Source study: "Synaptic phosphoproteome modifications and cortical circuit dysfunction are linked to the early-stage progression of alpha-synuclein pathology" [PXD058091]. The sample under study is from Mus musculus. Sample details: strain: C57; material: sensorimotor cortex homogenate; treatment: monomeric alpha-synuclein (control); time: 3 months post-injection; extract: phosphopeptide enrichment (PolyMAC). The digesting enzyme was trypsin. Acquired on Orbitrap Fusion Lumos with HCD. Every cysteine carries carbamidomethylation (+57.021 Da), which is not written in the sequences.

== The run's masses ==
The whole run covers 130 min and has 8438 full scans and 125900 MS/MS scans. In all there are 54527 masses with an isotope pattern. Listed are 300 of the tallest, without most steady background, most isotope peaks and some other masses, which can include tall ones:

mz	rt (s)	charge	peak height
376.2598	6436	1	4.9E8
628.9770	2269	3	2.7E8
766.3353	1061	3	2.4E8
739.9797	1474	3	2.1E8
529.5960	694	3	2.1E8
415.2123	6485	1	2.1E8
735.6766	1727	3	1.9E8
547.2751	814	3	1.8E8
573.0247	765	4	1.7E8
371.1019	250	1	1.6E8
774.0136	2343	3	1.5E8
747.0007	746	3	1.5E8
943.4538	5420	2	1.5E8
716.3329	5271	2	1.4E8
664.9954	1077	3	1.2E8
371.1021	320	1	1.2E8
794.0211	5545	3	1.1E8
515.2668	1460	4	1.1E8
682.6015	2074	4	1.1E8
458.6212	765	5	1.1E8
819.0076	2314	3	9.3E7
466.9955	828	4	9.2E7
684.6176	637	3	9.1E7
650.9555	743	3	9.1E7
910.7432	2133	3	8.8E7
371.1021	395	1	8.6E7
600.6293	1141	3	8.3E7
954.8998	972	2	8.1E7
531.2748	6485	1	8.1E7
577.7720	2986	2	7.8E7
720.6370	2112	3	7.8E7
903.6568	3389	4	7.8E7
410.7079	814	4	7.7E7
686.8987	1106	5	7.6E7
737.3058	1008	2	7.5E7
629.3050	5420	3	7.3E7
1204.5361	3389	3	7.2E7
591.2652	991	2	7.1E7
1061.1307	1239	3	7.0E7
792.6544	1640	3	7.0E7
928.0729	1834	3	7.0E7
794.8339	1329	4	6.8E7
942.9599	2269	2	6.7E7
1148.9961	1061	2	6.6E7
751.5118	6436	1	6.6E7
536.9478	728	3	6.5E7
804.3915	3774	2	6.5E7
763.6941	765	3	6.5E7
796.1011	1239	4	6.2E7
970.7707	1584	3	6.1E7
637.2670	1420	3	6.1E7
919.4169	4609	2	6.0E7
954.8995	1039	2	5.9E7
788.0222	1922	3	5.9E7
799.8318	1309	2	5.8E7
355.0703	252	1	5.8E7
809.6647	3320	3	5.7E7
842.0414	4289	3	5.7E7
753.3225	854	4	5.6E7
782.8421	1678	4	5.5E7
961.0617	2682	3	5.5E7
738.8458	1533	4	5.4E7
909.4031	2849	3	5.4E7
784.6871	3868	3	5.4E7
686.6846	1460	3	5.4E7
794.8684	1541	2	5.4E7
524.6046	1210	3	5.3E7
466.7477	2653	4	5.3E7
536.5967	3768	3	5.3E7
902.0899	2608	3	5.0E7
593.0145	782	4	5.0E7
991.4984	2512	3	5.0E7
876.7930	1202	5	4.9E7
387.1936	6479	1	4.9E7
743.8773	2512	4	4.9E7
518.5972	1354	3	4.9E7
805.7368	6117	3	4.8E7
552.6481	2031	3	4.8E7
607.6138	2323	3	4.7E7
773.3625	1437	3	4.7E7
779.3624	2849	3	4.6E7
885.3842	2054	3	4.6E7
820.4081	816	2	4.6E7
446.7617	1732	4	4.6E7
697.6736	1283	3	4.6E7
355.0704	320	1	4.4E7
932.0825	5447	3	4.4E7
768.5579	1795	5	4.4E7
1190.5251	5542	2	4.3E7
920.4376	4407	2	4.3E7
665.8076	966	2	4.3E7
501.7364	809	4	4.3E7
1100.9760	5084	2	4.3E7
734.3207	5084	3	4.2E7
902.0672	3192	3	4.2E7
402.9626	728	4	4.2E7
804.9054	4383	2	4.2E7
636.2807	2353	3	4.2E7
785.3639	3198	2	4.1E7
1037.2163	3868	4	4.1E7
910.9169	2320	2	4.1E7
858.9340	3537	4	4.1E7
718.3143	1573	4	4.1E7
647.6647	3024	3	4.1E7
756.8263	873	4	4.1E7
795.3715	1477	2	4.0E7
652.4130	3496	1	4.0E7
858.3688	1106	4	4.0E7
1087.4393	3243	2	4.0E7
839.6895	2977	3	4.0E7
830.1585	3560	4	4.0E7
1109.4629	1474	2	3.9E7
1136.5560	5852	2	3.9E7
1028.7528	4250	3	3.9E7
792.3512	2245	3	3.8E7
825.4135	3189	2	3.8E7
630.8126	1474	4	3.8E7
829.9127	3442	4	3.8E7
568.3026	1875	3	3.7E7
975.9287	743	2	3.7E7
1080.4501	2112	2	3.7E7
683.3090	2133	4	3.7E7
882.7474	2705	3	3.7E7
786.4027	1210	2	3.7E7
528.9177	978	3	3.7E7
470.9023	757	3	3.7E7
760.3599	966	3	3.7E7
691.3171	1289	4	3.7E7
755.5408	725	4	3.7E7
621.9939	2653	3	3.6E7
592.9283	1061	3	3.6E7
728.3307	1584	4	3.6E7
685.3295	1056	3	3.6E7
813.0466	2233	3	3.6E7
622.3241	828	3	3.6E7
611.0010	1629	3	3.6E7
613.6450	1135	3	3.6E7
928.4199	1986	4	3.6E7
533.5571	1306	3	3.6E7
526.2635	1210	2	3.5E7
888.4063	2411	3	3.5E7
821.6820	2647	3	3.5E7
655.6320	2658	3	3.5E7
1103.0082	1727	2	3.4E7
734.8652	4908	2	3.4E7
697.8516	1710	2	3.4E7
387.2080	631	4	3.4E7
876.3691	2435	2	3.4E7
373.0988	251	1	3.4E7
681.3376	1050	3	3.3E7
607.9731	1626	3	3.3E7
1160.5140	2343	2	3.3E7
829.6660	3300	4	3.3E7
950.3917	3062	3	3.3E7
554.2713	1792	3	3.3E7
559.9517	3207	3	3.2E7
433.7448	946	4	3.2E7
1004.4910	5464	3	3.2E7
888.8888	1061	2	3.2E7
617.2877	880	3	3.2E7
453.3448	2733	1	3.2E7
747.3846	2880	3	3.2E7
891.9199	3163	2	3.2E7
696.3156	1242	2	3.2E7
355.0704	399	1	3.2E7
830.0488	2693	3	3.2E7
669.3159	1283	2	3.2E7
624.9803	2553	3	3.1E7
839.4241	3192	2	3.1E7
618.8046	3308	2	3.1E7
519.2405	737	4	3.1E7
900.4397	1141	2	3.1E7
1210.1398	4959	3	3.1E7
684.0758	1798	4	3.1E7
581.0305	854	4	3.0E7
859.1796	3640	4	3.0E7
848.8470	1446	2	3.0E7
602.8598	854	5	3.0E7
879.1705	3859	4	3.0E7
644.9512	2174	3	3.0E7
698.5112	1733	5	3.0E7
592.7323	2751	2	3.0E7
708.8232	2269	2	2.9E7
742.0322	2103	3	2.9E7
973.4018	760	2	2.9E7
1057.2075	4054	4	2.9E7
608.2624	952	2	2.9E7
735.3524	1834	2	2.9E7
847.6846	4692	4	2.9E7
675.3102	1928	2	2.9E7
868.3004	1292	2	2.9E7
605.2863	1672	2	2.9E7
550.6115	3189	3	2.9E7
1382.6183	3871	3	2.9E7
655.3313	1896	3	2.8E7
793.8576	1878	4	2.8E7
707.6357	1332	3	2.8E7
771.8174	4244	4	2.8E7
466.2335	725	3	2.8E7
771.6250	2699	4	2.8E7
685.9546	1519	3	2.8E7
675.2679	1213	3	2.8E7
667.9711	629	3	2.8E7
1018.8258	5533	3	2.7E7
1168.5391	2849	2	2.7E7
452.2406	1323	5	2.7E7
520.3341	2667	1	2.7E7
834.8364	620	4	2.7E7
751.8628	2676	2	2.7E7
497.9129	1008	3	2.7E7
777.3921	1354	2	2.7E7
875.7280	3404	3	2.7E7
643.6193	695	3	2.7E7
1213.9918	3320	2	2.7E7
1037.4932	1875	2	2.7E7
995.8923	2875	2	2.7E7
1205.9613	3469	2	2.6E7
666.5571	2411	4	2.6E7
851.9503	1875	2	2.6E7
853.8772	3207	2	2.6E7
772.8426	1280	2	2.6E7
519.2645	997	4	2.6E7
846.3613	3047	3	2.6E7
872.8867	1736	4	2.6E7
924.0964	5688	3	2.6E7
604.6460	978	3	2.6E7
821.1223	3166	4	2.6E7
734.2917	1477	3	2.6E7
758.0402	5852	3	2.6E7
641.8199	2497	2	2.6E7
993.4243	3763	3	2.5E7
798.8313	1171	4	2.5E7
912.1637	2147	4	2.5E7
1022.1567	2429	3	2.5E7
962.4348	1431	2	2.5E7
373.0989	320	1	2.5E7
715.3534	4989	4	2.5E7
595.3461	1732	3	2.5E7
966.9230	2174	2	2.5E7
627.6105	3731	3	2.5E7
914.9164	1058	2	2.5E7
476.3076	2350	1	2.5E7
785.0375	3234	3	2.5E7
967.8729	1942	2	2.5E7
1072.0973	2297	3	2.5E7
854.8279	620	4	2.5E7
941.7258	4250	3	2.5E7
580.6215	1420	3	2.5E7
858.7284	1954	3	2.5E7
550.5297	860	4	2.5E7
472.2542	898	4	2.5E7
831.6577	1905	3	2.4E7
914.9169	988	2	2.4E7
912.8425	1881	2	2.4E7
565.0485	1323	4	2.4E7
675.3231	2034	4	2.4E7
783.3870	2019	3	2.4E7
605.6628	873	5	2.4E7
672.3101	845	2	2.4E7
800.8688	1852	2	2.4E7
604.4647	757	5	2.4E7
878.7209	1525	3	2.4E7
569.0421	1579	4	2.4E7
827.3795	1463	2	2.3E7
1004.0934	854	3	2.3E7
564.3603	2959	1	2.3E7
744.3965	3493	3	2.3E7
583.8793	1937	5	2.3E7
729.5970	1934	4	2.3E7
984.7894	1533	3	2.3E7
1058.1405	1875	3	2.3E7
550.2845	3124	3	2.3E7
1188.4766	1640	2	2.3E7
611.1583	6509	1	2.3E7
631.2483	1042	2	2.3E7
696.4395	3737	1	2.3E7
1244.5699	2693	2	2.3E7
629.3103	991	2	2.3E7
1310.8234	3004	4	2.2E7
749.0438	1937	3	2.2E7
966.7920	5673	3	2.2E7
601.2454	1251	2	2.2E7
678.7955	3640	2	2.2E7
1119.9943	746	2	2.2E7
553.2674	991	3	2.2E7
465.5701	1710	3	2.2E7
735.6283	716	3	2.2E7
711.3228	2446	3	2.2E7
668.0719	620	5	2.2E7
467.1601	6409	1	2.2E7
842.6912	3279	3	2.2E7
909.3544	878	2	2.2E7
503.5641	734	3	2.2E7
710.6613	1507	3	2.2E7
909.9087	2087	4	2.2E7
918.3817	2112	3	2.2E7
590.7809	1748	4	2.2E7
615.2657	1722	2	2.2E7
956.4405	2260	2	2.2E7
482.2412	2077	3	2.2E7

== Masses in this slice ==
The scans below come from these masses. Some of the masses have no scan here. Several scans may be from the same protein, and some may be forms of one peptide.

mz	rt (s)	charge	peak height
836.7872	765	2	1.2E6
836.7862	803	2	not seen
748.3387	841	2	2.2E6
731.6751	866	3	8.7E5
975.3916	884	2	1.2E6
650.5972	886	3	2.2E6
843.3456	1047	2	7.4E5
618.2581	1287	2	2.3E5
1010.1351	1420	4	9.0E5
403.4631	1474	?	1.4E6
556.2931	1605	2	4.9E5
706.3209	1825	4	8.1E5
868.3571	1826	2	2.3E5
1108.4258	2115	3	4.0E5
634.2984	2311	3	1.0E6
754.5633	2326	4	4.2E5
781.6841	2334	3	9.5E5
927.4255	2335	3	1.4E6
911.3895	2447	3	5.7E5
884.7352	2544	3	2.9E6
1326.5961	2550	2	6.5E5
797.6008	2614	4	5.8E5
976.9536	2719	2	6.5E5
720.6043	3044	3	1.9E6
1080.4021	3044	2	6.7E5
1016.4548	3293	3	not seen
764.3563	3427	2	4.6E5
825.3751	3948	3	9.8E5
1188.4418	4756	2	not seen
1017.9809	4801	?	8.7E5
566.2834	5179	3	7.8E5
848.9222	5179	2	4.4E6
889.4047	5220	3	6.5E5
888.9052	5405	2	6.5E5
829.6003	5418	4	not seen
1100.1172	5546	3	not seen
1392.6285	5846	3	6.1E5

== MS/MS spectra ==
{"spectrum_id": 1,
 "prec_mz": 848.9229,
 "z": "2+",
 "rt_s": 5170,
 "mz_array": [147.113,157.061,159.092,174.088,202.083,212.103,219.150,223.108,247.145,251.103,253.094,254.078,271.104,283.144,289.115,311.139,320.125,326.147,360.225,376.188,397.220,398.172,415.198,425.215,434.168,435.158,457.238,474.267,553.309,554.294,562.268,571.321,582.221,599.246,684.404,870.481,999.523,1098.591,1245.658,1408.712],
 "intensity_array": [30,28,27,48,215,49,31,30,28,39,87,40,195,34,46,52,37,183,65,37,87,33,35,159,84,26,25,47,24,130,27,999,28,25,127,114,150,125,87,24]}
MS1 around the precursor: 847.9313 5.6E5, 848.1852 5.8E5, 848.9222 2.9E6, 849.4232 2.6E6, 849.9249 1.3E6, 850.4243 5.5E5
What it could be:
1. NSSYFVEWIPNNVK (confidence 99%)
Source protein: Tubulin beta-2A chain (Tubb2a, Q7TMM9) (or a close relative)
Explained peaks:
147.113	y1
360.225	y3
474.267	y4
571.321	y5
684.404	y6
870.481	y7
999.523	y8
1098.591	y9
1245.658	y10
1408.712	y11
202.083	b2
289.115	b3
599.246	b5
457.238	y4-NH3
554.294	y5-NH3
271.104	b3-H2O
434.168	b4-H2O
582.221	b5-NH3
174.088	a2
212.103	internal PN
219.150	internal FV-CO
223.108	internal SY-CO
247.145	internal FV
251.103	internal SY
283.144	internal YF-CO
311.139	internal YF
326.147	internal PNN
376.188	internal FVE
398.172	internal SYF
415.198	internal VEW
425.215	internal PNNV
562.268	internal FVEW
159.092	immonium W

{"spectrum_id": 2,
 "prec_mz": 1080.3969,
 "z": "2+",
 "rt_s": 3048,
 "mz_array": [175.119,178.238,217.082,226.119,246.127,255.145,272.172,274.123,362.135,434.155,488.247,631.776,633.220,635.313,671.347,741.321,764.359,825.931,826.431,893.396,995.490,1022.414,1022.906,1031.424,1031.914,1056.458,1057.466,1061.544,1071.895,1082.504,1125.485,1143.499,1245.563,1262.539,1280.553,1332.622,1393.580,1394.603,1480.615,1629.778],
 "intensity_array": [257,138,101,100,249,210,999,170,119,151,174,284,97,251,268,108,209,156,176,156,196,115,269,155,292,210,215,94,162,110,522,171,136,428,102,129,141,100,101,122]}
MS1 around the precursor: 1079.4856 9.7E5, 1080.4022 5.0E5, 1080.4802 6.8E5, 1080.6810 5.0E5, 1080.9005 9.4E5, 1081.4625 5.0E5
What it could be:
1. ESYSDSMHS(ph)YEEFSEPR (confidence 95%)
Source protein: Protein unc-13 homolog A (Unc13a, Q4KUS2)
Explained peaks:
175.119	y1
272.172	y2
488.247	y4
635.313	y5
764.359	y6
893.396	y7
1056.458	y8
217.082	b2
255.145	y2-NH3
1125.485	y9-H3PO4
1262.539	y10-H3PO4
631.776	y10-H3PO4++
1393.580	y11-H3PO4
1480.615	y12-H3PO4
362.135	b3-H2O
1031.424	precursor-H3PO4++
1071.895	precursor-NH3++
1057.466	y8 isotope

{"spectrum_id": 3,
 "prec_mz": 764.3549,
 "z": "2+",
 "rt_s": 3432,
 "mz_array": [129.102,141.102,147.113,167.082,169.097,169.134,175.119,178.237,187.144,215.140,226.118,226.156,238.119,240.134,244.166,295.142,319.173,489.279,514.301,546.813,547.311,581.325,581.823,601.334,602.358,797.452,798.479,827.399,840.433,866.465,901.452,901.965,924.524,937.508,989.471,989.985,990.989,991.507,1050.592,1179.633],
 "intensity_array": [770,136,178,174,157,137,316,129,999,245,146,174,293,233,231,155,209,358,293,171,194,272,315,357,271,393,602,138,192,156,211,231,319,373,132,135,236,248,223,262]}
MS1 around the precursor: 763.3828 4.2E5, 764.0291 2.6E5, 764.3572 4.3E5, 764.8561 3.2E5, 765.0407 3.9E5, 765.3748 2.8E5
What it could be:
1. LGS(ph)PAGS(ph)PVLGISGR (confidence 99%)
Source protein: Diacylglycerol kinase theta (Dgkq, Q6P5E8)
Explained peaks:
175.119	y1
319.173	y3
489.279	y5
602.358	y6
798.479	y8
924.524	y10-H3PO4
546.813	y12-H3PO4++
240.134	b3-H3PO4
226.118	internal PAG
547.311	y12-H3PO4++ isotope

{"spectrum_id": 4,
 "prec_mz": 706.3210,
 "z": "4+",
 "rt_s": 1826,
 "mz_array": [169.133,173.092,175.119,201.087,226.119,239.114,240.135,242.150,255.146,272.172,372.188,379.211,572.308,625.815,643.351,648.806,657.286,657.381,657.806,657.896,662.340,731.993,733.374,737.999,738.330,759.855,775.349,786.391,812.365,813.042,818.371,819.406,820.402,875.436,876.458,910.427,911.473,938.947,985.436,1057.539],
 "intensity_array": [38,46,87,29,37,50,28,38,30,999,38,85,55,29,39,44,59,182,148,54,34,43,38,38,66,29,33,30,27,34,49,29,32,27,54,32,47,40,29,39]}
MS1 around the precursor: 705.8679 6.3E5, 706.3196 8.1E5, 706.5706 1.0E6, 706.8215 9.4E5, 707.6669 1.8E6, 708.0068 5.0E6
What it could be:
1. LQHTGPADDGATRS(ph)PSIDS(ph)IQKDPR (confidence 25%)
2. LQHTGPADDGATRS(ph)PS(ph)IDSIQKDPR (confidence 25%)
3. LQHTGPADDGAT(ph)RS(ph)PSIDSIQKDPR (confidence 10%)
4. LQHT(ph)GPADDGATRS(ph)PSIDSIQKDPR (confidence 5%)
Source protein: Plakophilin-4 (Pkp4, Q68FH0), if the peptide is right
Explained peaks, assuming the first:
175.119	y1
272.172	y2
643.351	y5
242.150	b2
379.211	b3
820.402	b8
255.146	y2-NH3
173.092	internal AT
226.119	internal GPA
239.114	internal HT
372.188	internal QKD

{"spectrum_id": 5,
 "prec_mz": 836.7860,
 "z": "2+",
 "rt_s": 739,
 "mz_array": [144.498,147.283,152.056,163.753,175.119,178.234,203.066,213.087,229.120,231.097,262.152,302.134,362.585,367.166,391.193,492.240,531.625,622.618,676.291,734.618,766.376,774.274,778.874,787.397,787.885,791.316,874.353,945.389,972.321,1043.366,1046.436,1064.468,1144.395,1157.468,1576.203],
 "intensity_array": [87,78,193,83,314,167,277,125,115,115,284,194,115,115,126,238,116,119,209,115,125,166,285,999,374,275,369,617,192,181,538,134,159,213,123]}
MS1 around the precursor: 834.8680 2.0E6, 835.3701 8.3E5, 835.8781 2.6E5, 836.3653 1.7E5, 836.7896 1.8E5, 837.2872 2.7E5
What it could be:
1. SDVETAT(ph)DS(ph)DTESR (confidence 90%)
Source protein: Disks large-associated protein 2 (Dlgap2, Q8BJ42)
Explained peaks:
175.119	y1
262.152	y2
391.193	y3
492.240	y4
774.274	y6
203.066	b2
302.134	b3
676.291	y6-H3PO4
791.316	y7-H3PO4
972.321	y8-H3PO4
1043.366	y9-H3PO4

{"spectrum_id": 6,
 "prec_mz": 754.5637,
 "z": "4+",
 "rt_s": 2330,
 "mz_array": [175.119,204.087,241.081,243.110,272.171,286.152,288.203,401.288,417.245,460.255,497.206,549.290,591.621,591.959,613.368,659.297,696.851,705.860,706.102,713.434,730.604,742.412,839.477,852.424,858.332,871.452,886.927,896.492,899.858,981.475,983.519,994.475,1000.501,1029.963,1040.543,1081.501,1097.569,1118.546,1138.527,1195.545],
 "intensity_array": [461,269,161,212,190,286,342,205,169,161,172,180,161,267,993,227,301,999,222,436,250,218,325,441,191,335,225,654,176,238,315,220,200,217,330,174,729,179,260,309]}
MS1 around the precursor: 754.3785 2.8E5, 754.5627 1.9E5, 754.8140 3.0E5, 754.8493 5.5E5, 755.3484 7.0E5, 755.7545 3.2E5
What it could be:
1. SDRYHHVNS(ph)YDEDDTTEEEPVEIR (confidence 50%)
2. S(ph)DRYHHVNSYDEDDTTEEEPVEIR (confidence 25%)
3. SDRYHHVNSY(ph)DEDDTTEEEPVEIR (confidence 5%)
Source protein: Microtubule-associated serine/threonine-protein kinase 1 (Mast1, Q9R1L5), if the peptide is right
Explained peaks, assuming the first:
175.119	y1
288.203	y2
417.245	y3
613.368	y5
742.412	y6
871.452	y7
1000.501	y8
659.297	b5
858.332	b14-H3PO4++

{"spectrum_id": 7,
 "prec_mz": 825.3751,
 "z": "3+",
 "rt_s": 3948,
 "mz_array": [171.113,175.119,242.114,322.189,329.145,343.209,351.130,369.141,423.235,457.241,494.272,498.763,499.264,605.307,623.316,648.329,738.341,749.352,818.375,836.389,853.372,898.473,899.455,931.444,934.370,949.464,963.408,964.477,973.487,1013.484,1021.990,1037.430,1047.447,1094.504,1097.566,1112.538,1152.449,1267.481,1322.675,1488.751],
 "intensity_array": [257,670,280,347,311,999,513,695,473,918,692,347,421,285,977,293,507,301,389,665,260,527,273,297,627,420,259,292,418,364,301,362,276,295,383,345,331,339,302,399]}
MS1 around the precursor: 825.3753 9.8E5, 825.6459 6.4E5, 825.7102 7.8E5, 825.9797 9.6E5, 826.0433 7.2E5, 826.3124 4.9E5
What it could be:
1. GLYPGSSKPS(ph)PIYISSYSS(ph)PAR (confidence 50%)
2. GLYPGSSKPS(ph)PIYISSYS(ph)SPAR (confidence 15%)
3. GLYPGS(ph)SKPSPIYISSYSS(ph)PAR (confidence 10%)
4. GLYPGSS(ph)KPSPIYISSYSS(ph)PAR (confidence 10%)
Source protein: Plakophilin-4 (Pkp4, Q68FH0)
Explained peaks, assuming the first:
175.119	y1
343.209	y3
934.370	y8
1047.447	y9
171.113	b2
499.264	y5-H3PO4
749.352	y7-H3PO4
836.389	y8-H3PO4
949.464	y9-H3PO4
1112.538	y10-H3PO4
1322.675	y12-H3PO4
1021.990	y19-H3PO4++
1037.430	b10-NH3
242.114	internal PGS
329.145	internal PGSS
457.241	internal PGSSK

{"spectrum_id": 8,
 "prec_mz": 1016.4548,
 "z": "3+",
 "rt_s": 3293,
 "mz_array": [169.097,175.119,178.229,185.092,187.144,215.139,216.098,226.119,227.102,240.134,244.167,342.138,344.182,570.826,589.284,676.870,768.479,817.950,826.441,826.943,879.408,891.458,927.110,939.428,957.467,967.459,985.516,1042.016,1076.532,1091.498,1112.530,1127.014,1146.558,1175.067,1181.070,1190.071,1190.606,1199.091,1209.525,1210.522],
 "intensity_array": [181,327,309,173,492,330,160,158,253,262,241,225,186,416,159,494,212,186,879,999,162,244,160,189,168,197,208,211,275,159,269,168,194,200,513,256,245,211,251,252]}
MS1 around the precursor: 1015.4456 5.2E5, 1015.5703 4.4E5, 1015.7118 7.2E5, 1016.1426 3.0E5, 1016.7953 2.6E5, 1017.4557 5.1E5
What it could be:
1. TNS(ph)GISSAS(ph)GGSTEPTTPDSERPAQALLR (confidence 45%)
2. TNSGIS(ph)SAS(ph)GGSTEPTTPDSERPAQALLR (confidence 5%)
3. TNS(ph)GISS(ph)ASGGSTEPTTPDSERPAQALLR (confidence 5%)
4. TNS(ph)GISSASGGS(ph)TEPTTPDSERPAQALLR (confidence 5%)
Source protein: Ral GTPase-activating protein subunit beta (Ralgapb, Q8BQZ4), if the peptide is right
Explained peaks, assuming the first:
175.119	y1
768.479	y7
570.826	y10++
676.870	y12++
826.441	y15++
1042.016	y20++
216.098	b2
1076.532	y21-H3PO4++
1199.091	y24-H3PO4++
342.138	b4-H3PO4
826.943	y15++ isotope

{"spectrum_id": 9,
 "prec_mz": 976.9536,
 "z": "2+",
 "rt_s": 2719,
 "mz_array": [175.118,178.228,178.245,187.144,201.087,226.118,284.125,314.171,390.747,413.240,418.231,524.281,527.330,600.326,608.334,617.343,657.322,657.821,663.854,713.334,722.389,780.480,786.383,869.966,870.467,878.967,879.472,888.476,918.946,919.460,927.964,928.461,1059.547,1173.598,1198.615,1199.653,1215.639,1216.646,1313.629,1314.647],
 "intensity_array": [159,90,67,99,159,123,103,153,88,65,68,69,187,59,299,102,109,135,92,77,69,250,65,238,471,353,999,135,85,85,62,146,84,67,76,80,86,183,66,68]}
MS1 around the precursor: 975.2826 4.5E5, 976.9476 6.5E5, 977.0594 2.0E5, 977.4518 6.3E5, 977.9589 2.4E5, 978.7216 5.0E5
What it could be:
1. EALVEPAS(ph)ES(ph)PRPALAR (confidence 99%)
Source protein: Na(+)/H(+) exchange regulatory cofactor NHE-RF1 (Nherf1, P70441)
Explained peaks:
175.118	y1
527.330	y5
780.480	y7
201.087	b2
314.171	b3
413.240	b4
1313.629	y12-H3PO4
657.322	y12-H3PO4++
927.964	precursor-H3PO4++
657.821	y12-H3PO4++ isotope

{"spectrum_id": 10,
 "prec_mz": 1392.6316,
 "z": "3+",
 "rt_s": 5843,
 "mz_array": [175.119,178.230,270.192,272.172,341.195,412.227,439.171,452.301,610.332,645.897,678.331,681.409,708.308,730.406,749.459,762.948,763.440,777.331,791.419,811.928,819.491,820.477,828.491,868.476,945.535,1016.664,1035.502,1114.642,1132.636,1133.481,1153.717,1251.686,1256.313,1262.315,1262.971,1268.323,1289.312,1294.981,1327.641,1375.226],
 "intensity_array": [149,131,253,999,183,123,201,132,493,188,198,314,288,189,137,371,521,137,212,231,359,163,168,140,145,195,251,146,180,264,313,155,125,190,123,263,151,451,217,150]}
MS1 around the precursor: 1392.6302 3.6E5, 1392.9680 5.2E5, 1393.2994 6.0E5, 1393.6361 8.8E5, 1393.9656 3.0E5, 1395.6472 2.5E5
What it could be:
1. RLS(ph)LQLPILHHAYLPSIGGVDASCVS(ph)PCVS(ph)PTAS(ph)PR (confidence 65%)
2. RLS(ph)LQLPILHHAYLPSIGGVDAS(ph)CVSPCVS(ph)PTAS(ph)PR (confidence 15%)
3. RLS(ph)LQLPILHHAYLPS(ph)IGGVDASCVSPCVS(ph)PTAS(ph)PR (confidence 10%)
Source protein: Gamma-aminobutyric acid type B receptor subunit 2 (Gabbr2, Q80T41)
Explained peaks, assuming the first:
175.119	y1
272.172	y2
439.171	y3
708.308	y6
270.192	b2
678.331	b5
791.419	b6
1114.642	b9
1251.686	b10
730.406	b12++
811.928	b13++
868.476	b14++
341.195	y3-H3PO4
412.227	y4-H3PO4
610.332	y6-H3PO4
777.331	y7-H3PO4
1133.481	y10-H3PO4
452.301	b4-H3PO4
1016.664	b9-H3PO4
1153.717	b10-H3PO4
645.897	b11-H3PO4++
681.409	b12-H3PO4++
762.948	b13-H3PO4++
819.491	b14-H3PO4++

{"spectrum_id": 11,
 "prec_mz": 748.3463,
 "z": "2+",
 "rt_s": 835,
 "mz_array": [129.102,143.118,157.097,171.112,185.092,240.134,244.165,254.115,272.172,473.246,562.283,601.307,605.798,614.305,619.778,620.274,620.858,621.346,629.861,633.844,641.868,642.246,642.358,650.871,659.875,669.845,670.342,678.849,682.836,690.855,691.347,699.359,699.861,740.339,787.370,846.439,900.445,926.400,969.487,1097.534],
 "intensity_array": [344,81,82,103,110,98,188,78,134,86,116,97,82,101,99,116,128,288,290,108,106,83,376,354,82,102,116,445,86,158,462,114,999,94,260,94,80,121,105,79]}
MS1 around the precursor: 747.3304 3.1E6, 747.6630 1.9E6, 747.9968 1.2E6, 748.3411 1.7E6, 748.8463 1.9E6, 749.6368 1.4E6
What it could be:
1. VASPSQGQVGSSS(ph)PK (confidence 50%)
2. VASPSQGQVGS(ph)SSPK (confidence 15%)
3. VASPSQGQVGSS(ph)SPK (confidence 10%)
4. VASPS(ph)QGQVGSSSPK (confidence 10%)
Source protein: Plakophilin-4 (Pkp4, Q68FH0)
Explained peaks, assuming the first:
244.165	y2
642.246	y6
926.400	y9
619.778	y12++
171.112	b2
129.102	y1-H2O
614.305	y13-H3PO4++
240.134	b3-H2O
143.118	a2
699.359	precursor-H3PO4++
620.274	y12++ isotope

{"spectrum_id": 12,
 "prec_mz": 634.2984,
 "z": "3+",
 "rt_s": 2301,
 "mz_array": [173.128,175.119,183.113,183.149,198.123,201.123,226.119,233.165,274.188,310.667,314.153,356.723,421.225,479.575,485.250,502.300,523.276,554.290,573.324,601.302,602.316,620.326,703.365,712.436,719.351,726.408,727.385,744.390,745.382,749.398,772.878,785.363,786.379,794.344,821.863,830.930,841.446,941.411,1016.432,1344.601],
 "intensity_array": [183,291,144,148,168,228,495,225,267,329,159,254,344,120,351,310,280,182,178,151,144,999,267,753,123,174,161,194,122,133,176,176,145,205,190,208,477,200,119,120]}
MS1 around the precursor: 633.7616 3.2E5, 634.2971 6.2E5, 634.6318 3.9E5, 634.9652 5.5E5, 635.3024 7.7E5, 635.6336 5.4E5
What it could be:
1. LSMPQSAAVNTT(ph)PPHNR (confidence 95%)
2. LSMPQSAAVNT(ph)TPPHNR (confidence 5%)
Source protein: Ral GTPase-activating protein subunit beta (Ralgapb, Q8BQZ4)
Explained peaks, assuming the first:
175.119	y1
523.276	y4
620.326	y5
310.667	y5++
1016.432	y8
1344.601	y12
785.363	y14++
201.123	b2
786.379	b8
703.365	y6-H3PO4
183.113	b2-H2O
314.153	b3-H2O
173.128	a2
554.290	internal PQSAAV

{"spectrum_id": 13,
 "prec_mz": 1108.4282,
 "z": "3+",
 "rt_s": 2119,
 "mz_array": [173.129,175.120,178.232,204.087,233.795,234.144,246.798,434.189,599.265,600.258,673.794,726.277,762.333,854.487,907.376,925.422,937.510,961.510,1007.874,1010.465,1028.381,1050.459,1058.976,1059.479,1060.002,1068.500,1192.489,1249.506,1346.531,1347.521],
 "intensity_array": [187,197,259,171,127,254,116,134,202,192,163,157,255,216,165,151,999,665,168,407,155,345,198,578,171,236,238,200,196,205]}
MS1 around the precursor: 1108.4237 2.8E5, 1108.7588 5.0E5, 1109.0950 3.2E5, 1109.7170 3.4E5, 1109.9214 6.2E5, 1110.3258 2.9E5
What it could be:
1. GYGHGQGSYSSYSNSYNS(ph)PGGGGGSDYSYDSK picked at isotope +1 (confidence 40%)
2. GYGHGQGSYSS(ph)YSNSYNSPGGGGGSDYSYDSK picked at isotope +1 (confidence 10%)
3. GYGHGQGSYSSYSNS(ph)YNSPGGGGGSDYSYDSK picked at isotope +1 (confidence 10%)
4. GYGHGQGSYSSYS(ph)NSYNSPGGGGGSDYSYDSK picked at isotope +1 (confidence 10%)
Source protein: Interleukin enhancer-binding factor 3 (Ilf3, Q9Z1X4), if the peptide is right
Explained peaks, assuming the first:
234.144	y2
599.265	y5
762.333	y6
1192.489	y12
1249.506	y13
1346.531	y14
673.794	y14++
600.258	b6
907.376	b9
1028.381	b19-H2O++

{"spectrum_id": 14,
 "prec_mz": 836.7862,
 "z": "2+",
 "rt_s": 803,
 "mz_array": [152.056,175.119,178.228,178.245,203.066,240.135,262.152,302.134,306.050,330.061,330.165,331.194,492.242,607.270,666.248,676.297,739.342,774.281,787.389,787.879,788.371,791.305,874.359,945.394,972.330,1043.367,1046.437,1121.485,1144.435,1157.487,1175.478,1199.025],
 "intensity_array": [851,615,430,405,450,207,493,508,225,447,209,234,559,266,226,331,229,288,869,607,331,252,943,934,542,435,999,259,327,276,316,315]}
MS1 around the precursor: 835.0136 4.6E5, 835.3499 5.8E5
Same precursor as scan 5. The peaks in common include scan 5's b2, b3, y1, y2 and y4.
What it could be:
1. SDVETAT(ph)DS(ph)DTESR (confidence 98%)
Source protein: Disks large-associated protein 2 (Dlgap2, Q8BJ42)
Explained peaks:
175.119	y1
262.152	y2
492.242	y4
607.270	y5
203.066	b2
302.134	b3
676.297	y6-H3PO4
972.330	y8-H3PO4
1043.367	y9-H3PO4
330.165	internal VET

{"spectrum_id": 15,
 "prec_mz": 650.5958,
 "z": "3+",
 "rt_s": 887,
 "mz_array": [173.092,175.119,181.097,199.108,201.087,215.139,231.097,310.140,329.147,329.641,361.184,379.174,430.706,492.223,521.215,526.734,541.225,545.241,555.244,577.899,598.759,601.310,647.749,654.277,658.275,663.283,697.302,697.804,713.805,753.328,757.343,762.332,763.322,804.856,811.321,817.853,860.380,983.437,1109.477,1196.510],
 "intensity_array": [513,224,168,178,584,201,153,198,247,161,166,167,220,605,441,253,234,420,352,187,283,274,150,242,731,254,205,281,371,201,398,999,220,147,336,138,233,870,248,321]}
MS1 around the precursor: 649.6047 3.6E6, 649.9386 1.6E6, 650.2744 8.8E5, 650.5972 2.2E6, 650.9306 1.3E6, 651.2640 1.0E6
What it could be:
1. AEQPTESGS(ph)PEVHCGER (confidence 99%)
Source protein: Tyrosine-protein kinase receptor TYRO3 (Tyro3, P55144)
Explained peaks:
175.119	y1
361.184	y3
181.097	y3++
521.215	y4
658.275	y5
329.641	y5++
757.343	y6
379.174	y6++
983.437	y8
492.223	y8++
647.749	y11++
811.321	y14++
201.087	b2
329.147	b3
526.734	y9-H3PO4++
1109.477	y10-H3PO4
555.244	y10-H3PO4++
1196.510	y11-H3PO4
598.759	y11-H3PO4++
663.283	y12-H3PO4++
713.805	y13-H3PO4++
762.332	y14-H3PO4++
173.092	a2
199.108	internal PT
231.097	internal TE

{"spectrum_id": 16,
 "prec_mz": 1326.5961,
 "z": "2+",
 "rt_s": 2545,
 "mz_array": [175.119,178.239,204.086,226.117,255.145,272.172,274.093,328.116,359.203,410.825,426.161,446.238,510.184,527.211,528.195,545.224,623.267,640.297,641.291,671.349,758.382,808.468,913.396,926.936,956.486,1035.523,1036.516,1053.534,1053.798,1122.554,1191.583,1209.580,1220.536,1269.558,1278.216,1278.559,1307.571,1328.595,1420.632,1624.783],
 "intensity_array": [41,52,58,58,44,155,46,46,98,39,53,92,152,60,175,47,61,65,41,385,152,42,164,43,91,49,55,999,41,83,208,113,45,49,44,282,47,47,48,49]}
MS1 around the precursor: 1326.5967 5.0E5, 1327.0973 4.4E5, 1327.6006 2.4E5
What it could be:
1. QAEDTISNASSQLSS(ph)PPTSPQSSPR (confidence 99%)
Source protein: Rap guanine nucleotide exchange factor 2 (Rapgef2, Q8CHG7)
Explained peaks:
175.119	y1
272.172	y2
359.203	y3
446.238	y4
671.349	y6
758.382	y7
956.486	y9
1053.534	y10
1220.536	y11
1307.571	y12
1420.632	y13
545.224	b5
255.145	y2-NH3
1035.523	y10-H2O
1036.516	y10-NH3
1122.554	y11-H3PO4
1209.580	y12-H3PO4
1624.783	y16-H3PO4
426.161	b4-H2O
527.211	b5-H2O
528.195	b5-NH3
640.297	b6-H2O
913.396	b9-NH3
1328.595	b13-NH3
226.117	internal PQ

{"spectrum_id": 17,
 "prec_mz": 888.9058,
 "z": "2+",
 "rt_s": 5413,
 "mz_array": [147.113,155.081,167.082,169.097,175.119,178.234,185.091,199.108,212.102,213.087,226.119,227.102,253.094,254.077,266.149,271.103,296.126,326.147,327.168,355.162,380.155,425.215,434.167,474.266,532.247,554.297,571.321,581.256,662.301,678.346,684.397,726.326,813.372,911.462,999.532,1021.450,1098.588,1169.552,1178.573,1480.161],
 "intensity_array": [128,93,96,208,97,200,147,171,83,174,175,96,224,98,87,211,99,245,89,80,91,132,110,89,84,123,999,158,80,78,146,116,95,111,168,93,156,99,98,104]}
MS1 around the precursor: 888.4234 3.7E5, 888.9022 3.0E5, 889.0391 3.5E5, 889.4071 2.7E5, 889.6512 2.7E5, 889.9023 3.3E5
Compared with scan 1, this peptide measures about 79.97 Da heavier. Recurring here: that scan's y1, y4, y5, y6, y8 and y9.
What it could be:
1. NSS(ph)YFVEWIPNNVK (confidence 55%)
2. NS(ph)SYFVEWIPNNVK (confidence 45%)
Source protein: Tubulin beta-2A chain (Tubb2a, Q7TMM9) (or a close relative)
Explained peaks, assuming the first:
147.113	y1
474.266	y4
571.321	y5
684.397	y6
999.532	y8
1098.588	y9
554.297	y5-NH3
271.103	b3-H3PO4
434.167	b4-H3PO4
326.147	internal PNN
425.215	internal PNNV

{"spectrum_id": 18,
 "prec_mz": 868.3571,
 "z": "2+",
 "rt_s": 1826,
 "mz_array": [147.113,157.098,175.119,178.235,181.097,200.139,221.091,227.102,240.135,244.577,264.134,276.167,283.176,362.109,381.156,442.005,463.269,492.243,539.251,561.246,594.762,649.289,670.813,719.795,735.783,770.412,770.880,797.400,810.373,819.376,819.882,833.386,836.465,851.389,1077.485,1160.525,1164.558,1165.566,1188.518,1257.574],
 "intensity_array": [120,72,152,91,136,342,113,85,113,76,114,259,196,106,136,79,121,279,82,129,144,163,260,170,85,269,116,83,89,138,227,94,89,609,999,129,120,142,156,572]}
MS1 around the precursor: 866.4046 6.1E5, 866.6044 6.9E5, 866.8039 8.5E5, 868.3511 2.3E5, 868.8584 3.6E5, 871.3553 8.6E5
What it could be:
1. AKT(ph)PT(ph)PEPFDSETR (confidence 99%)
Source protein: Nuclear receptor-binding protein 2 (Nrbp2, Q91V36)
Explained peaks:
175.119	y1
276.167	y2
492.243	y4
851.389	y7
1077.485	y9
539.251	y9++
200.139	b2
381.156	b3
833.386	y7-H2O
1160.525	y10-H3PO4
1257.574	y11-H3PO4
719.795	y12-H3PO4++
283.176	b3-H3PO4
561.246	b5-H3PO4
227.102	internal PE

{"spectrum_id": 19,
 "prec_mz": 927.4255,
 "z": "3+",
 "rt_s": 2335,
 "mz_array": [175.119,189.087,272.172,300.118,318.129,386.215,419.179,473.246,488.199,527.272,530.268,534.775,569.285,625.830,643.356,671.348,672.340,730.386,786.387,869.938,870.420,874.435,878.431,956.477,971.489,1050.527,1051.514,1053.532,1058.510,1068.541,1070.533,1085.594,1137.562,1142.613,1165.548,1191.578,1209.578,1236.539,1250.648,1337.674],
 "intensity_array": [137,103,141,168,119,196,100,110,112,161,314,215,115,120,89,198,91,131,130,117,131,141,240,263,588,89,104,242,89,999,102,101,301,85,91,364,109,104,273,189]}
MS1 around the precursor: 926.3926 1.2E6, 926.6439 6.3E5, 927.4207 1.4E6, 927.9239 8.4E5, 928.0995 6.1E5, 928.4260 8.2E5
Against scan 16, the neutral mass is about 128.08 Da heavier. Shared peaks include scan 16's y1, y2, y6, y9 and y10.
What it could be:
1. KQAEDTISNASSQLSS(ph)PPTSPQSSPR (confidence 60%)
2. KQAEDTISNASSQLS(ph)SPPTSPQSSPR (confidence 20%)
Source protein: Rap guanine nucleotide exchange factor 2 (Rapgef2, Q8CHG7)
Explained peaks, assuming the first:
175.119	y1
272.172	y2
671.348	y6
956.477	y9
1053.532	y10
527.272	y10++
1058.510	b10
1209.578	y12-H3PO4

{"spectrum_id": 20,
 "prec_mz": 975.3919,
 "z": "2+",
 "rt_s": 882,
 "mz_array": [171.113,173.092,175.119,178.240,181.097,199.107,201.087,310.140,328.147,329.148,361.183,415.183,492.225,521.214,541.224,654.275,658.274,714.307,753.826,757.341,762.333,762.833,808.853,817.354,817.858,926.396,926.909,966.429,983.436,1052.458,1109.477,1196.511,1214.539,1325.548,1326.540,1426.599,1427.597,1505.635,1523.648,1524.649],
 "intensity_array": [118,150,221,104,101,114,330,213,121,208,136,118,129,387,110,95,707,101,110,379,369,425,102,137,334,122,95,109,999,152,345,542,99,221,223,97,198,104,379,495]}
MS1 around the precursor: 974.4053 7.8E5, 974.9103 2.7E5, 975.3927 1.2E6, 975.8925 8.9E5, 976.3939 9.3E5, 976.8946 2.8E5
The same neutral mass as scan 15, at another charge and at about the same time. The peaks in common include that scan's b3, y1, y3, y4, y5, y6, y8 and y8++.
What it could be:
1. AEQPTESGS(ph)PEVHCGER (confidence 99%)
Source protein: Tyrosine-protein kinase receptor TYRO3 (Tyro3, P55144)
Explained peaks:
175.119	y1
361.183	y3
521.214	y4
658.274	y5
757.341	y6
983.436	y8
492.225	y8++
201.087	b2
329.148	b3
1052.458	y9-H3PO4
1109.477	y10-H3PO4
1196.511	y11-H3PO4
1325.548	y12-H3PO4
1426.599	y13-H3PO4
1523.648	y14-H3PO4
762.333	y14-H3PO4++
173.092	a2
926.396	precursor-H3PO4++
171.113	internal PT-CO
181.097	internal PT-H2O
199.107	internal PT
415.183	internal PTES
762.833	y14-H3PO4++ isotope
1524.649	y14-H3PO4 isotope

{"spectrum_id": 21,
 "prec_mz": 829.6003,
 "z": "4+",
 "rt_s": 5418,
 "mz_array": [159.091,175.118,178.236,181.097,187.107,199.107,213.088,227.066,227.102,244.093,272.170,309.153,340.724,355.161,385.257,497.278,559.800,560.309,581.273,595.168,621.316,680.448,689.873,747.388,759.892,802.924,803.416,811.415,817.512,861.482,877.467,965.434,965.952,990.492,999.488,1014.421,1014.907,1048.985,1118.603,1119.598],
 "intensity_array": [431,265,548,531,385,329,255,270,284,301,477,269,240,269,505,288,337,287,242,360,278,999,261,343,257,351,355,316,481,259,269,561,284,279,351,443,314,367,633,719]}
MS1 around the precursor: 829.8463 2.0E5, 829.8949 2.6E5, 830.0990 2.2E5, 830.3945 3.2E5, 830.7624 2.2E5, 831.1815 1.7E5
What it could be:
1. QDS(ph)DS(ph)DVVDVEDTEQDFIGEDHPVVIPR (confidence 50%)
2. QDSDS(ph)DVVDVEDT(ph)EQDFIGEDHPVVIPR (confidence 20%)
3. QDS(ph)DSDVVDVEDT(ph)EQDFIGEDHPVVIPR (confidence 20%)
Source protein: Calmodulin-regulated spectrin-associated protein 1 (Camsap1, A2AHC3)
Explained peaks, assuming the first:
175.118	y1
272.170	y2
385.257	y3
680.448	y6
340.724	y6++
817.512	y7
1118.603	y10
559.800	y10++
689.873	y12++
747.388	y13++
811.415	y14++
244.093	b2
227.066	b2-NH3
1119.598	y10 isotope

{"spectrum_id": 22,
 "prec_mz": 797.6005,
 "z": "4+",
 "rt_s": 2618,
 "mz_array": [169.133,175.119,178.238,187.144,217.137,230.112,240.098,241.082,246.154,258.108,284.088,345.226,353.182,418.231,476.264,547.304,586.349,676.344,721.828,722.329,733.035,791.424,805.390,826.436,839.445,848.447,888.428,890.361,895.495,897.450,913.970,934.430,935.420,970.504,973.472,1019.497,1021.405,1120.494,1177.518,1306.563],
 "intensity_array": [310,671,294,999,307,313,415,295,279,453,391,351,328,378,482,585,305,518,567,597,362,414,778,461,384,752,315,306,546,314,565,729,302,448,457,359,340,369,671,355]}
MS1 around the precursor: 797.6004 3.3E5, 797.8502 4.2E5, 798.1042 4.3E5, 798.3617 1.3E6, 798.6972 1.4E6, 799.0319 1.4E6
What it could be:
1. LMKPPS(ph)PEHQSPDTQQEGGEEEEAMVAR (confidence 55%)
2. LMKPPSPEHQS(ph)PDTQQEGGEEEEAMVAR (confidence 30%)
Source protein: ATPase MORC2A (Morc2a, Q69ZX6)
Explained peaks, assuming the first:
175.119	y1
246.154	y2
345.226	y3
476.264	y4
547.304	y5
676.344	y6
805.390	y7
934.430	y8
1120.494	y10
1177.518	y11
1306.563	y12
217.137	a2

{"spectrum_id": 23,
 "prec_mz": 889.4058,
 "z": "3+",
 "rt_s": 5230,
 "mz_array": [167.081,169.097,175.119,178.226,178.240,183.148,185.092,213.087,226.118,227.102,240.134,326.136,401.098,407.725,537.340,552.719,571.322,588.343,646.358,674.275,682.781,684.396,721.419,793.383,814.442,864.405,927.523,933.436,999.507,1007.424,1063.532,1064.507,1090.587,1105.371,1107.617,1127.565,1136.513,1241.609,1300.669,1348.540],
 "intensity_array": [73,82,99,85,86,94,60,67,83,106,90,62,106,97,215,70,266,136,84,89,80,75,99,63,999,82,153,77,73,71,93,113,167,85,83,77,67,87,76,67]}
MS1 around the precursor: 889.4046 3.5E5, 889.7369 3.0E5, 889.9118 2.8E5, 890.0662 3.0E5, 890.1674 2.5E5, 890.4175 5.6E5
What it could be:
1. QNS(ph)ATERADS(ph)IEIYIPEAQTRL picked at isotope +1 (confidence 55%)
2. QNS(ph)AT(ph)ERADSIEIYIPEAQTRL picked at isotope +1 (confidence 20%)
3. QNSAT(ph)ERADS(ph)IEIYIPEAQTRL picked at isotope +1 (confidence 15%)
Source protein: Disks large-associated protein 2 (Dlgap2, Q8BJ42)
Explained peaks, assuming the first:
588.343	y5
814.442	y7
407.725	y7++
927.523	y8
1090.587	y9
864.405	y14++
571.322	y5-NH3
682.781	b12-H3PO4++
227.102	internal PE

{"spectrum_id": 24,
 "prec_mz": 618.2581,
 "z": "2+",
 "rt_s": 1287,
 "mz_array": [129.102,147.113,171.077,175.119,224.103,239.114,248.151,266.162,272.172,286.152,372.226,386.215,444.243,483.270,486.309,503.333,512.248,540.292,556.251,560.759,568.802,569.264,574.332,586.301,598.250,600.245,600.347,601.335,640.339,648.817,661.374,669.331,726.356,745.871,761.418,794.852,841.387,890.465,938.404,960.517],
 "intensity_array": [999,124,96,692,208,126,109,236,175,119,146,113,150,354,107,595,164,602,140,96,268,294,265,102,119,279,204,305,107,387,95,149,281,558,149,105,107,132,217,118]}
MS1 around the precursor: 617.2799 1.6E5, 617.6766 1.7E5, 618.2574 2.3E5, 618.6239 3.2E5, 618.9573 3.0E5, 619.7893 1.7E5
What it could be:
1. GGLS(ph)DGEGPPGGR (confidence 99%)
Source protein: Synaptic vesicle glycoprotein 2A (Sv2a, Q9JIS5)
Explained peaks:
175.119	y1
386.215	y4
483.270	y5
540.292	y6
669.331	y7
726.356	y8
841.387	y9
512.248	y11-H3PO4++
598.250	b7-H3PO4
569.264	precursor-H3PO4++

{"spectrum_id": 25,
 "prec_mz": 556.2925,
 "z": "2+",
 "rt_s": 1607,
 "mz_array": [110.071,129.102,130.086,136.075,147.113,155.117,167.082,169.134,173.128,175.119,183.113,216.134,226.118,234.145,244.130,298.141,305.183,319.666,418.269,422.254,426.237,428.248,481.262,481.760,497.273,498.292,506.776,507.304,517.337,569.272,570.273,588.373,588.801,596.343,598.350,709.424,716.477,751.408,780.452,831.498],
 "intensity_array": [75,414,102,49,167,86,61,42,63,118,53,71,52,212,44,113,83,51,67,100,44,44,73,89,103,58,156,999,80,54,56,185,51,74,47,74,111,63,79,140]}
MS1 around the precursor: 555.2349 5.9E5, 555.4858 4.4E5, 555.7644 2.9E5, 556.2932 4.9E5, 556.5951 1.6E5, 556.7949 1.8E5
What it could be:
1. S(ph)IDKAVLASK (confidence 99%)
Source protein: Disks large-associated protein 2 (Dlgap2, Q8BJ42)
Explained peaks:
147.113	y1
234.145	y2
305.183	y3
418.269	y4
517.337	y5
588.373	y6
716.477	y7
831.498	y8
129.102	y1-H2O
130.086	y1-NH3
216.134	y2-H2O
183.113	b2-H3PO4
298.141	b3-H3PO4
426.237	b4-H3PO4
497.273	b5-H3PO4
596.343	b6-H3PO4
709.424	b7-H3PO4
780.452	b8-H3PO4
507.304	precursor-H3PO4++
244.130	internal DK

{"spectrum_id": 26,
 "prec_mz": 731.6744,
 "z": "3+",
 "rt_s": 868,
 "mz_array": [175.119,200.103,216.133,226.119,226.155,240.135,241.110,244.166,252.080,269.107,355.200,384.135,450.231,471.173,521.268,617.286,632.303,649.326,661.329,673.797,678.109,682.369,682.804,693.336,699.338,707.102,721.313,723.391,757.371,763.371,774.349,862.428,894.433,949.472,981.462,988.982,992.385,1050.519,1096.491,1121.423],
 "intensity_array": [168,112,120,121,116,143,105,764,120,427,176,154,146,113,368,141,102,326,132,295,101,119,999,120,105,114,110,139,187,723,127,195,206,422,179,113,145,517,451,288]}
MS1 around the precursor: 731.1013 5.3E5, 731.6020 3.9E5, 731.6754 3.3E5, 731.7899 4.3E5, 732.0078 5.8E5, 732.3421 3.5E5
What it could be:
1. KEDS(ph)KTSTSVTSVNQASTSR (confidence 25%)
2. KEDSKTS(ph)TSVTSVNQASTSR (confidence 20%)
3. KEDSKTSTS(ph)VTSVNQASTSR (confidence 20%)
4. KEDSKT(ph)STSVTSVNQASTSR (confidence 15%)
Source protein: Gamma-aminobutyric acid type B receptor subunit 2 (Gabbr2, Q80T41), if the peptide is right
Explained peaks, assuming the first:
175.119	y1
450.231	y4
521.268	y5
649.326	y6
763.371	y7
949.472	y9
1050.519	y10
632.303	y6-NH3
240.135	b2-H2O

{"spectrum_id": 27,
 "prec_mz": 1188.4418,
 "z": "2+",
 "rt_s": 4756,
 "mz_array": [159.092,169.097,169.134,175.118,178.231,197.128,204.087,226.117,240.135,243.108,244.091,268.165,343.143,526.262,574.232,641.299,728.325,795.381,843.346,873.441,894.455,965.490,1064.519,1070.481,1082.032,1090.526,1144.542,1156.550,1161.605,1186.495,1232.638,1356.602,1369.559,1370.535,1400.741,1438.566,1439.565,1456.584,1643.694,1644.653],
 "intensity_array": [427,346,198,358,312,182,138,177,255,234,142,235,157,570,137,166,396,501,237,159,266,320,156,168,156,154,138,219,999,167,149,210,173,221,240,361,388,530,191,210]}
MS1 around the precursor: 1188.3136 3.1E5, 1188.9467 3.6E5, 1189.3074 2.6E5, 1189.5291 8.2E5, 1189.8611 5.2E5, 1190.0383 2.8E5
What it could be:
1. SGMSSWWSS(ph)DDNLDSDSTYR (confidence 85%)
2. SGMSSWWS(ph)SDDNLDSDSTYR (confidence 5%)
Source protein: Disks large-associated protein 2 (Dlgap2, Q8BJ42)
Explained peaks, assuming the first:
175.118	y1
526.262	y4
641.299	y5
728.325	y6
843.346	y7
1070.481	y9
1369.559	y12-H3PO4
1456.584	y13-H3PO4
159.092	immonium W

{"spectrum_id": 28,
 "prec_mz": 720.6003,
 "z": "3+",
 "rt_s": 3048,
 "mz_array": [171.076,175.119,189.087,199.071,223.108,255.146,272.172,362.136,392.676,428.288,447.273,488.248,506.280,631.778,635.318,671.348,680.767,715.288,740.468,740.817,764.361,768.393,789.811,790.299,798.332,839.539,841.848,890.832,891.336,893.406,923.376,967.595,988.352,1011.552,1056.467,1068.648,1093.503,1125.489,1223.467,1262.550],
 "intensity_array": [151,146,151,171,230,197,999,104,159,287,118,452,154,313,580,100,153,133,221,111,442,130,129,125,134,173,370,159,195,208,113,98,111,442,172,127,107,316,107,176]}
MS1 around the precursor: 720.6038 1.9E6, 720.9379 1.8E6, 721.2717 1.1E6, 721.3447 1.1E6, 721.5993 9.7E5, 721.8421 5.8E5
Same neutral mass as scan 2, at another charge and at about the same time. The peaks in common include that scan's y1, y2, y4, y5, y6, y7 and y8.
What it could be:
1. ESYSDSMHS(ph)YEEFSEPR (confidence 99%)
Source protein: Protein unc-13 homolog A (Unc13a, Q4KUS2)
Explained peaks:
175.119	y1
272.172	y2
488.248	y4
635.318	y5
764.361	y6
893.406	y7
1056.467	y8
1223.467	y9
680.767	y10++
789.811	y12++
890.832	y14++
255.146	y2-NH3
1125.489	y9-H3PO4
1262.550	y10-H3PO4
631.778	y10-H3PO4++
740.817	y12-H3PO4++
798.332	y13-H3PO4++
841.848	y14-H3PO4++
923.376	y15-H3PO4++
199.071	b2-H2O
362.136	b3-H2O
189.087	a2
891.336	y14++ isotope
Another precursor seems to contribute: GDVTTQVALQPALK/2 at m/z 720.91, with y4 428.288, y7 740.468, y8 839.539, y9 967.595, y10 1068.648

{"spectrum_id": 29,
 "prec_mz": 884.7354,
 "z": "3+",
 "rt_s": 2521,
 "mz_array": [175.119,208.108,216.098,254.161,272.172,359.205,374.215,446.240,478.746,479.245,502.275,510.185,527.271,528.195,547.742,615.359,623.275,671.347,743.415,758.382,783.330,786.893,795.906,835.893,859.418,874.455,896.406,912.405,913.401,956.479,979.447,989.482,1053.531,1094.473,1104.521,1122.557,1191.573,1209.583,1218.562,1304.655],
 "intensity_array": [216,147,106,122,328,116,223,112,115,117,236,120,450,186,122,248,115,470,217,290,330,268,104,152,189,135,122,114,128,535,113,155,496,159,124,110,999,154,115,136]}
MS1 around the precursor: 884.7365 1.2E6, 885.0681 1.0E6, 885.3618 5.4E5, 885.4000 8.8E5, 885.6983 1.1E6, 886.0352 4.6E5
Same neutral mass as scan 16, in a different charge state and at about the same time. Shared peaks include that scan's y1, y2, y3, y4, y6, y7, y9 and y10.
What it could be:
1. QAEDTISNASSQLSS(ph)PPTSPQSSPR (confidence 80%)
2. QAEDTISNASSQLS(ph)SPPTSPQSSPR (confidence 10%)
Source protein: Rap guanine nucleotide exchange factor 2 (Rapgef2, Q8CHG7)
Explained peaks, assuming the first:
175.119	y1
272.172	y2
359.205	y3
446.240	y4
671.347	y6
758.382	y7
859.418	y8
956.479	y9
478.746	y9++
1053.531	y10
527.271	y10++
254.161	y2-H2O
1122.557	y11-H3PO4
1209.583	y12-H3PO4
528.195	b5-NH3
912.405	b9-H2O
913.401	b9-NH3
216.098	internal SQ
479.245	y9++ isotope

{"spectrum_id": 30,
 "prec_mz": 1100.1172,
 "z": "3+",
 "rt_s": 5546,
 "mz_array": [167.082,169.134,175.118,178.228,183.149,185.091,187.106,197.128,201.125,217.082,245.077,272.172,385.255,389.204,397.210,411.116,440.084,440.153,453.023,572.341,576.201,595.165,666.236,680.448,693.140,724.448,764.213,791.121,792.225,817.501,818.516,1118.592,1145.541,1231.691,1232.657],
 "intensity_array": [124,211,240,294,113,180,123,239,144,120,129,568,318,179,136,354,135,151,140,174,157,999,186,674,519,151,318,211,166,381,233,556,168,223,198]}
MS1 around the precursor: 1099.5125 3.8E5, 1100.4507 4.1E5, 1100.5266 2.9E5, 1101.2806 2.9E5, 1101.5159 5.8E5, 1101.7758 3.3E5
What it could be:
1. (pyro)-QDS(ph)DS(ph)DVVDVEDTEQDFIGEDHPVVIPR (confidence 80%)
2. (pyro)-QDS(ph)DSDVVDVEDT(ph)EQDFIGEDHPVVIPR (confidence 10%)
Source protein: Calmodulin-regulated spectrin-associated protein 1 (Camsap1, A2AHC3)
Explained peaks, assuming the first:
175.118	y1
272.172	y2
385.255	y3
680.448	y6
817.501	y7
1118.592	y10
1231.691	y11
791.121	b6
411.116	b4-H3PO4
693.140	b6-H3PO4
169.134	internal PV-CO
197.128	internal PV
217.082	internal DT
245.077	internal ED

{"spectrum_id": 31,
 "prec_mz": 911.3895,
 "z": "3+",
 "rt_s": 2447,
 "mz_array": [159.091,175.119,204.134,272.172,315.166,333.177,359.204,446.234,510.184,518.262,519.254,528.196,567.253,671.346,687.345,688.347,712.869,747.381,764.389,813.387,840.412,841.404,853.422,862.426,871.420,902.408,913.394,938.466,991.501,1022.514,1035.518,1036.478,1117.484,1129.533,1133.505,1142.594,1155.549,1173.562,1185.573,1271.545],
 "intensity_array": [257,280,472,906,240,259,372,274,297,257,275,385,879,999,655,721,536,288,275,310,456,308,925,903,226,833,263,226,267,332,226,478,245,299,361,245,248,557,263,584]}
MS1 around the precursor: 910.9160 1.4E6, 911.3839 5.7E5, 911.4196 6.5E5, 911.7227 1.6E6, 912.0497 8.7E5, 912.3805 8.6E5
What it could be:
1. QAEDTISNASSQLSS(ph)PPTS(ph)PQSSPR (confidence 45%)
2. QAEDTISNASSQLS(ph)SPPTS(ph)PQSSPR (confidence 20%)
3. QAEDTISNASSQLSS(ph)PPT(ph)SPQSSPR (confidence 10%)
4. QAEDTISNASS(ph)QLSSPPTS(ph)PQSSPR (confidence 5%)
Source protein: Rap guanine nucleotide exchange factor 2 (Rapgef2, Q8CHG7), if the peptide is right
Explained peaks, assuming the first:
175.119	y1
272.172	y2
359.204	y3
446.234	y4
671.346	y6
1133.505	y10
567.253	y10++
938.466	y9-H3PO4
1035.518	y10-H3PO4
518.262	y10-H3PO4++
528.196	b5-NH3
913.394	b9-NH3
315.166	internal ISN

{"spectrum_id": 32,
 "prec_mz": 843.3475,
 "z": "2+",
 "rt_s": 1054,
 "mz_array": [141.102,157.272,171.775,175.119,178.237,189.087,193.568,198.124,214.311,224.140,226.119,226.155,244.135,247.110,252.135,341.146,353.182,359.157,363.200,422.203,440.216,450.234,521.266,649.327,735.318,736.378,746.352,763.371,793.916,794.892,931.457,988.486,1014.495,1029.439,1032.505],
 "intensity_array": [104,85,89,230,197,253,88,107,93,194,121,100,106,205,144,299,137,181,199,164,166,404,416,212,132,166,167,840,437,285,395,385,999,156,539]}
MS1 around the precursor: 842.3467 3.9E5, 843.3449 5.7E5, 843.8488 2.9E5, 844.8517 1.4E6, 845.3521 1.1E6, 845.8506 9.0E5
What it could be:
1. TSTS(ph)VTS(ph)VNQASTSR (confidence 55%)
2. TST(ph)SVTS(ph)VNQASTSR (confidence 40%)
Source protein: Gamma-aminobutyric acid type B receptor subunit 2 (Gabbr2, Q80T41)
Explained peaks, assuming the first:
175.119	y1
363.200	y3
450.234	y4
521.266	y5
649.327	y6
763.371	y7
1029.439	y9
189.087	b2
746.352	y7-NH3
931.457	y9-H3PO4
1032.505	y10-H3PO4
359.157	b4-H3PO4

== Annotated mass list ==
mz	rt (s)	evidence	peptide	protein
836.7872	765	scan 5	SDVETAT(ph)DS(ph)DTESR	Dlgap2
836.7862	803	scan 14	SDVETAT(ph)DS(ph)DTESR	Dlgap2
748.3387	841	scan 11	VASPSQGQVGSSS(ph)PK (site uncertain)	Pkp4
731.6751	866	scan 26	KEDS(ph)KTSTSVTSVNQASTSR (only a guess)	Gabbr2, if the peptide is right
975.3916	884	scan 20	AEQPTESGS(ph)PEVHCGER	Tyro3
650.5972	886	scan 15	AEQPTESGS(ph)PEVHCGER	Tyro3
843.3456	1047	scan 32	TSTS(ph)VTS(ph)VNQASTSR (site uncertain)	Gabbr2
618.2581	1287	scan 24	GGLS(ph)DGEGPPGGR	Sv2a
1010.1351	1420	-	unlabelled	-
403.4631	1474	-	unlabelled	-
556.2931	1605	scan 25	S(ph)IDKAVLASK	Dlgap2
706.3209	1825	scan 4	LQHTGPADDGATRS(ph)PSIDS(ph)IQKDPR (only a guess)	Pkp4, if the peptide is right
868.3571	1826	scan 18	AKT(ph)PT(ph)PEPFDSETR	Nrbp2
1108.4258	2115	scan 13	GYGHGQGSYSSYSNSYNS(ph)PGGGGGSDYSYDSK picked at isotope +1 (only a guess)	Ilf3, if the peptide is right
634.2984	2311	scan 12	LSMPQSAAVNTT(ph)PPHNR (site uncertain)	Ralgapb
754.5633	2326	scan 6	SDRYHHVNS(ph)YDEDDTTEEEPVEIR (only a guess)	Mast1, if the peptide is right
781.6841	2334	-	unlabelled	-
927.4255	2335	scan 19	KQAEDTISNASSQLSS(ph)PPTSPQSSPR (site uncertain)	Rapgef2
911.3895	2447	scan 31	QAEDTISNASSQLSS(ph)PPTS(ph)PQSSPR (only a guess)	Rapgef2, if the peptide is right
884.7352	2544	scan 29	QAEDTISNASSQLSS(ph)PPTSPQSSPR (site uncertain)	Rapgef2
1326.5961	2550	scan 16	QAEDTISNASSQLSS(ph)PPTSPQSSPR	Rapgef2
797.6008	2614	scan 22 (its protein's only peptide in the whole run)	LMKPPS(ph)PEHQSPDTQQEGGEEEEAMVAR (site uncertain)	Morc2a (rests on one peptide)
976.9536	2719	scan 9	EALVEPAS(ph)ES(ph)PRPALAR	Nherf1
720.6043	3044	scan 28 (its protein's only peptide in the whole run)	ESYSDSMHS(ph)YEEFSEPR	Unc13a (rests on one peptide)
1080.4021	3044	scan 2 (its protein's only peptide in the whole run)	ESYSDSMHS(ph)YEEFSEPR	Unc13a (rests on one peptide)
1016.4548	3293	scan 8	TNS(ph)GISSAS(ph)GGSTEPTTPDSERPAQALLR (only a guess)	Ralgapb, if the peptide is right
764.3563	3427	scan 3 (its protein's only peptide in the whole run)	LGS(ph)PAGS(ph)PVLGISGR	Dgkq (rests on one peptide)
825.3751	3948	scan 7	GLYPGSSKPS(ph)PIYISSYSS(ph)PAR (site uncertain)	Pkp4
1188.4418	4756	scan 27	SGMSSWWSS(ph)DDNLDSDSTYR (site uncertain)	Dlgap2
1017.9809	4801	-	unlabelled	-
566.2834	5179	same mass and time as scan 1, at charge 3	NSSYFVEWIPNNVK	Tubb2a (or a close relative)
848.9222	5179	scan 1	NSSYFVEWIPNNVK	Tubb2a (or a close relative)
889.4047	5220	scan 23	QNS(ph)ATERADS(ph)IEIYIPEAQTRL picked at isotope +1 (site uncertain)	Dlgap2
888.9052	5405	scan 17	NSS(ph)YFVEWIPNNVK (site uncertain)	Tubb2a (or a close relative)
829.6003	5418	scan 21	QDS(ph)DS(ph)DVVDVEDTEQDFIGEDHPVVIPR (site uncertain)	Camsap1
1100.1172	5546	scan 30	(pyro)-QDS(ph)DS(ph)DVVDVEDTEQDFIGEDHPVVIPR (site uncertain)	Camsap1
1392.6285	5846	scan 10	RLS(ph)LQLPILHHAYLPSIGGVDASCVS(ph)PCVS(ph)PTAS(ph)PR (site uncertain)	Gabbr2

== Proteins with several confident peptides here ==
- Scans 5, 14, 23, 25 and 27: 4 peptides of Disks large-associated protein 2 (Dlgap2, Q8BJ42). These scans cover residues 294-313, 700-709, 737-750 and 1038-1059 of its 1059 residues.
- Scans 7 and 11: 2 peptides of Plakophilin-4 (Pkp4, Q68FH0). These scans cover residues 324-338 and 1081-1102 of its 1190 residues. Scan 4 may belong here too.
- Scans 10 and 32: 2 peptides of Gamma-aminobutyric acid type B receptor subunit 2 (Gabbr2, Q80T41). These scans cover residues 772-786 and 890-925 of its 940 residues. Scan 26 may belong here too.
- Scans 16, 19 and 29: 2 peptides of Rap guanine nucleotide exchange factor 2 (Rapgef2, Q8CHG7). These scans cover residues 1100-1125 of its 1496 residues. Scan 31 may belong here too.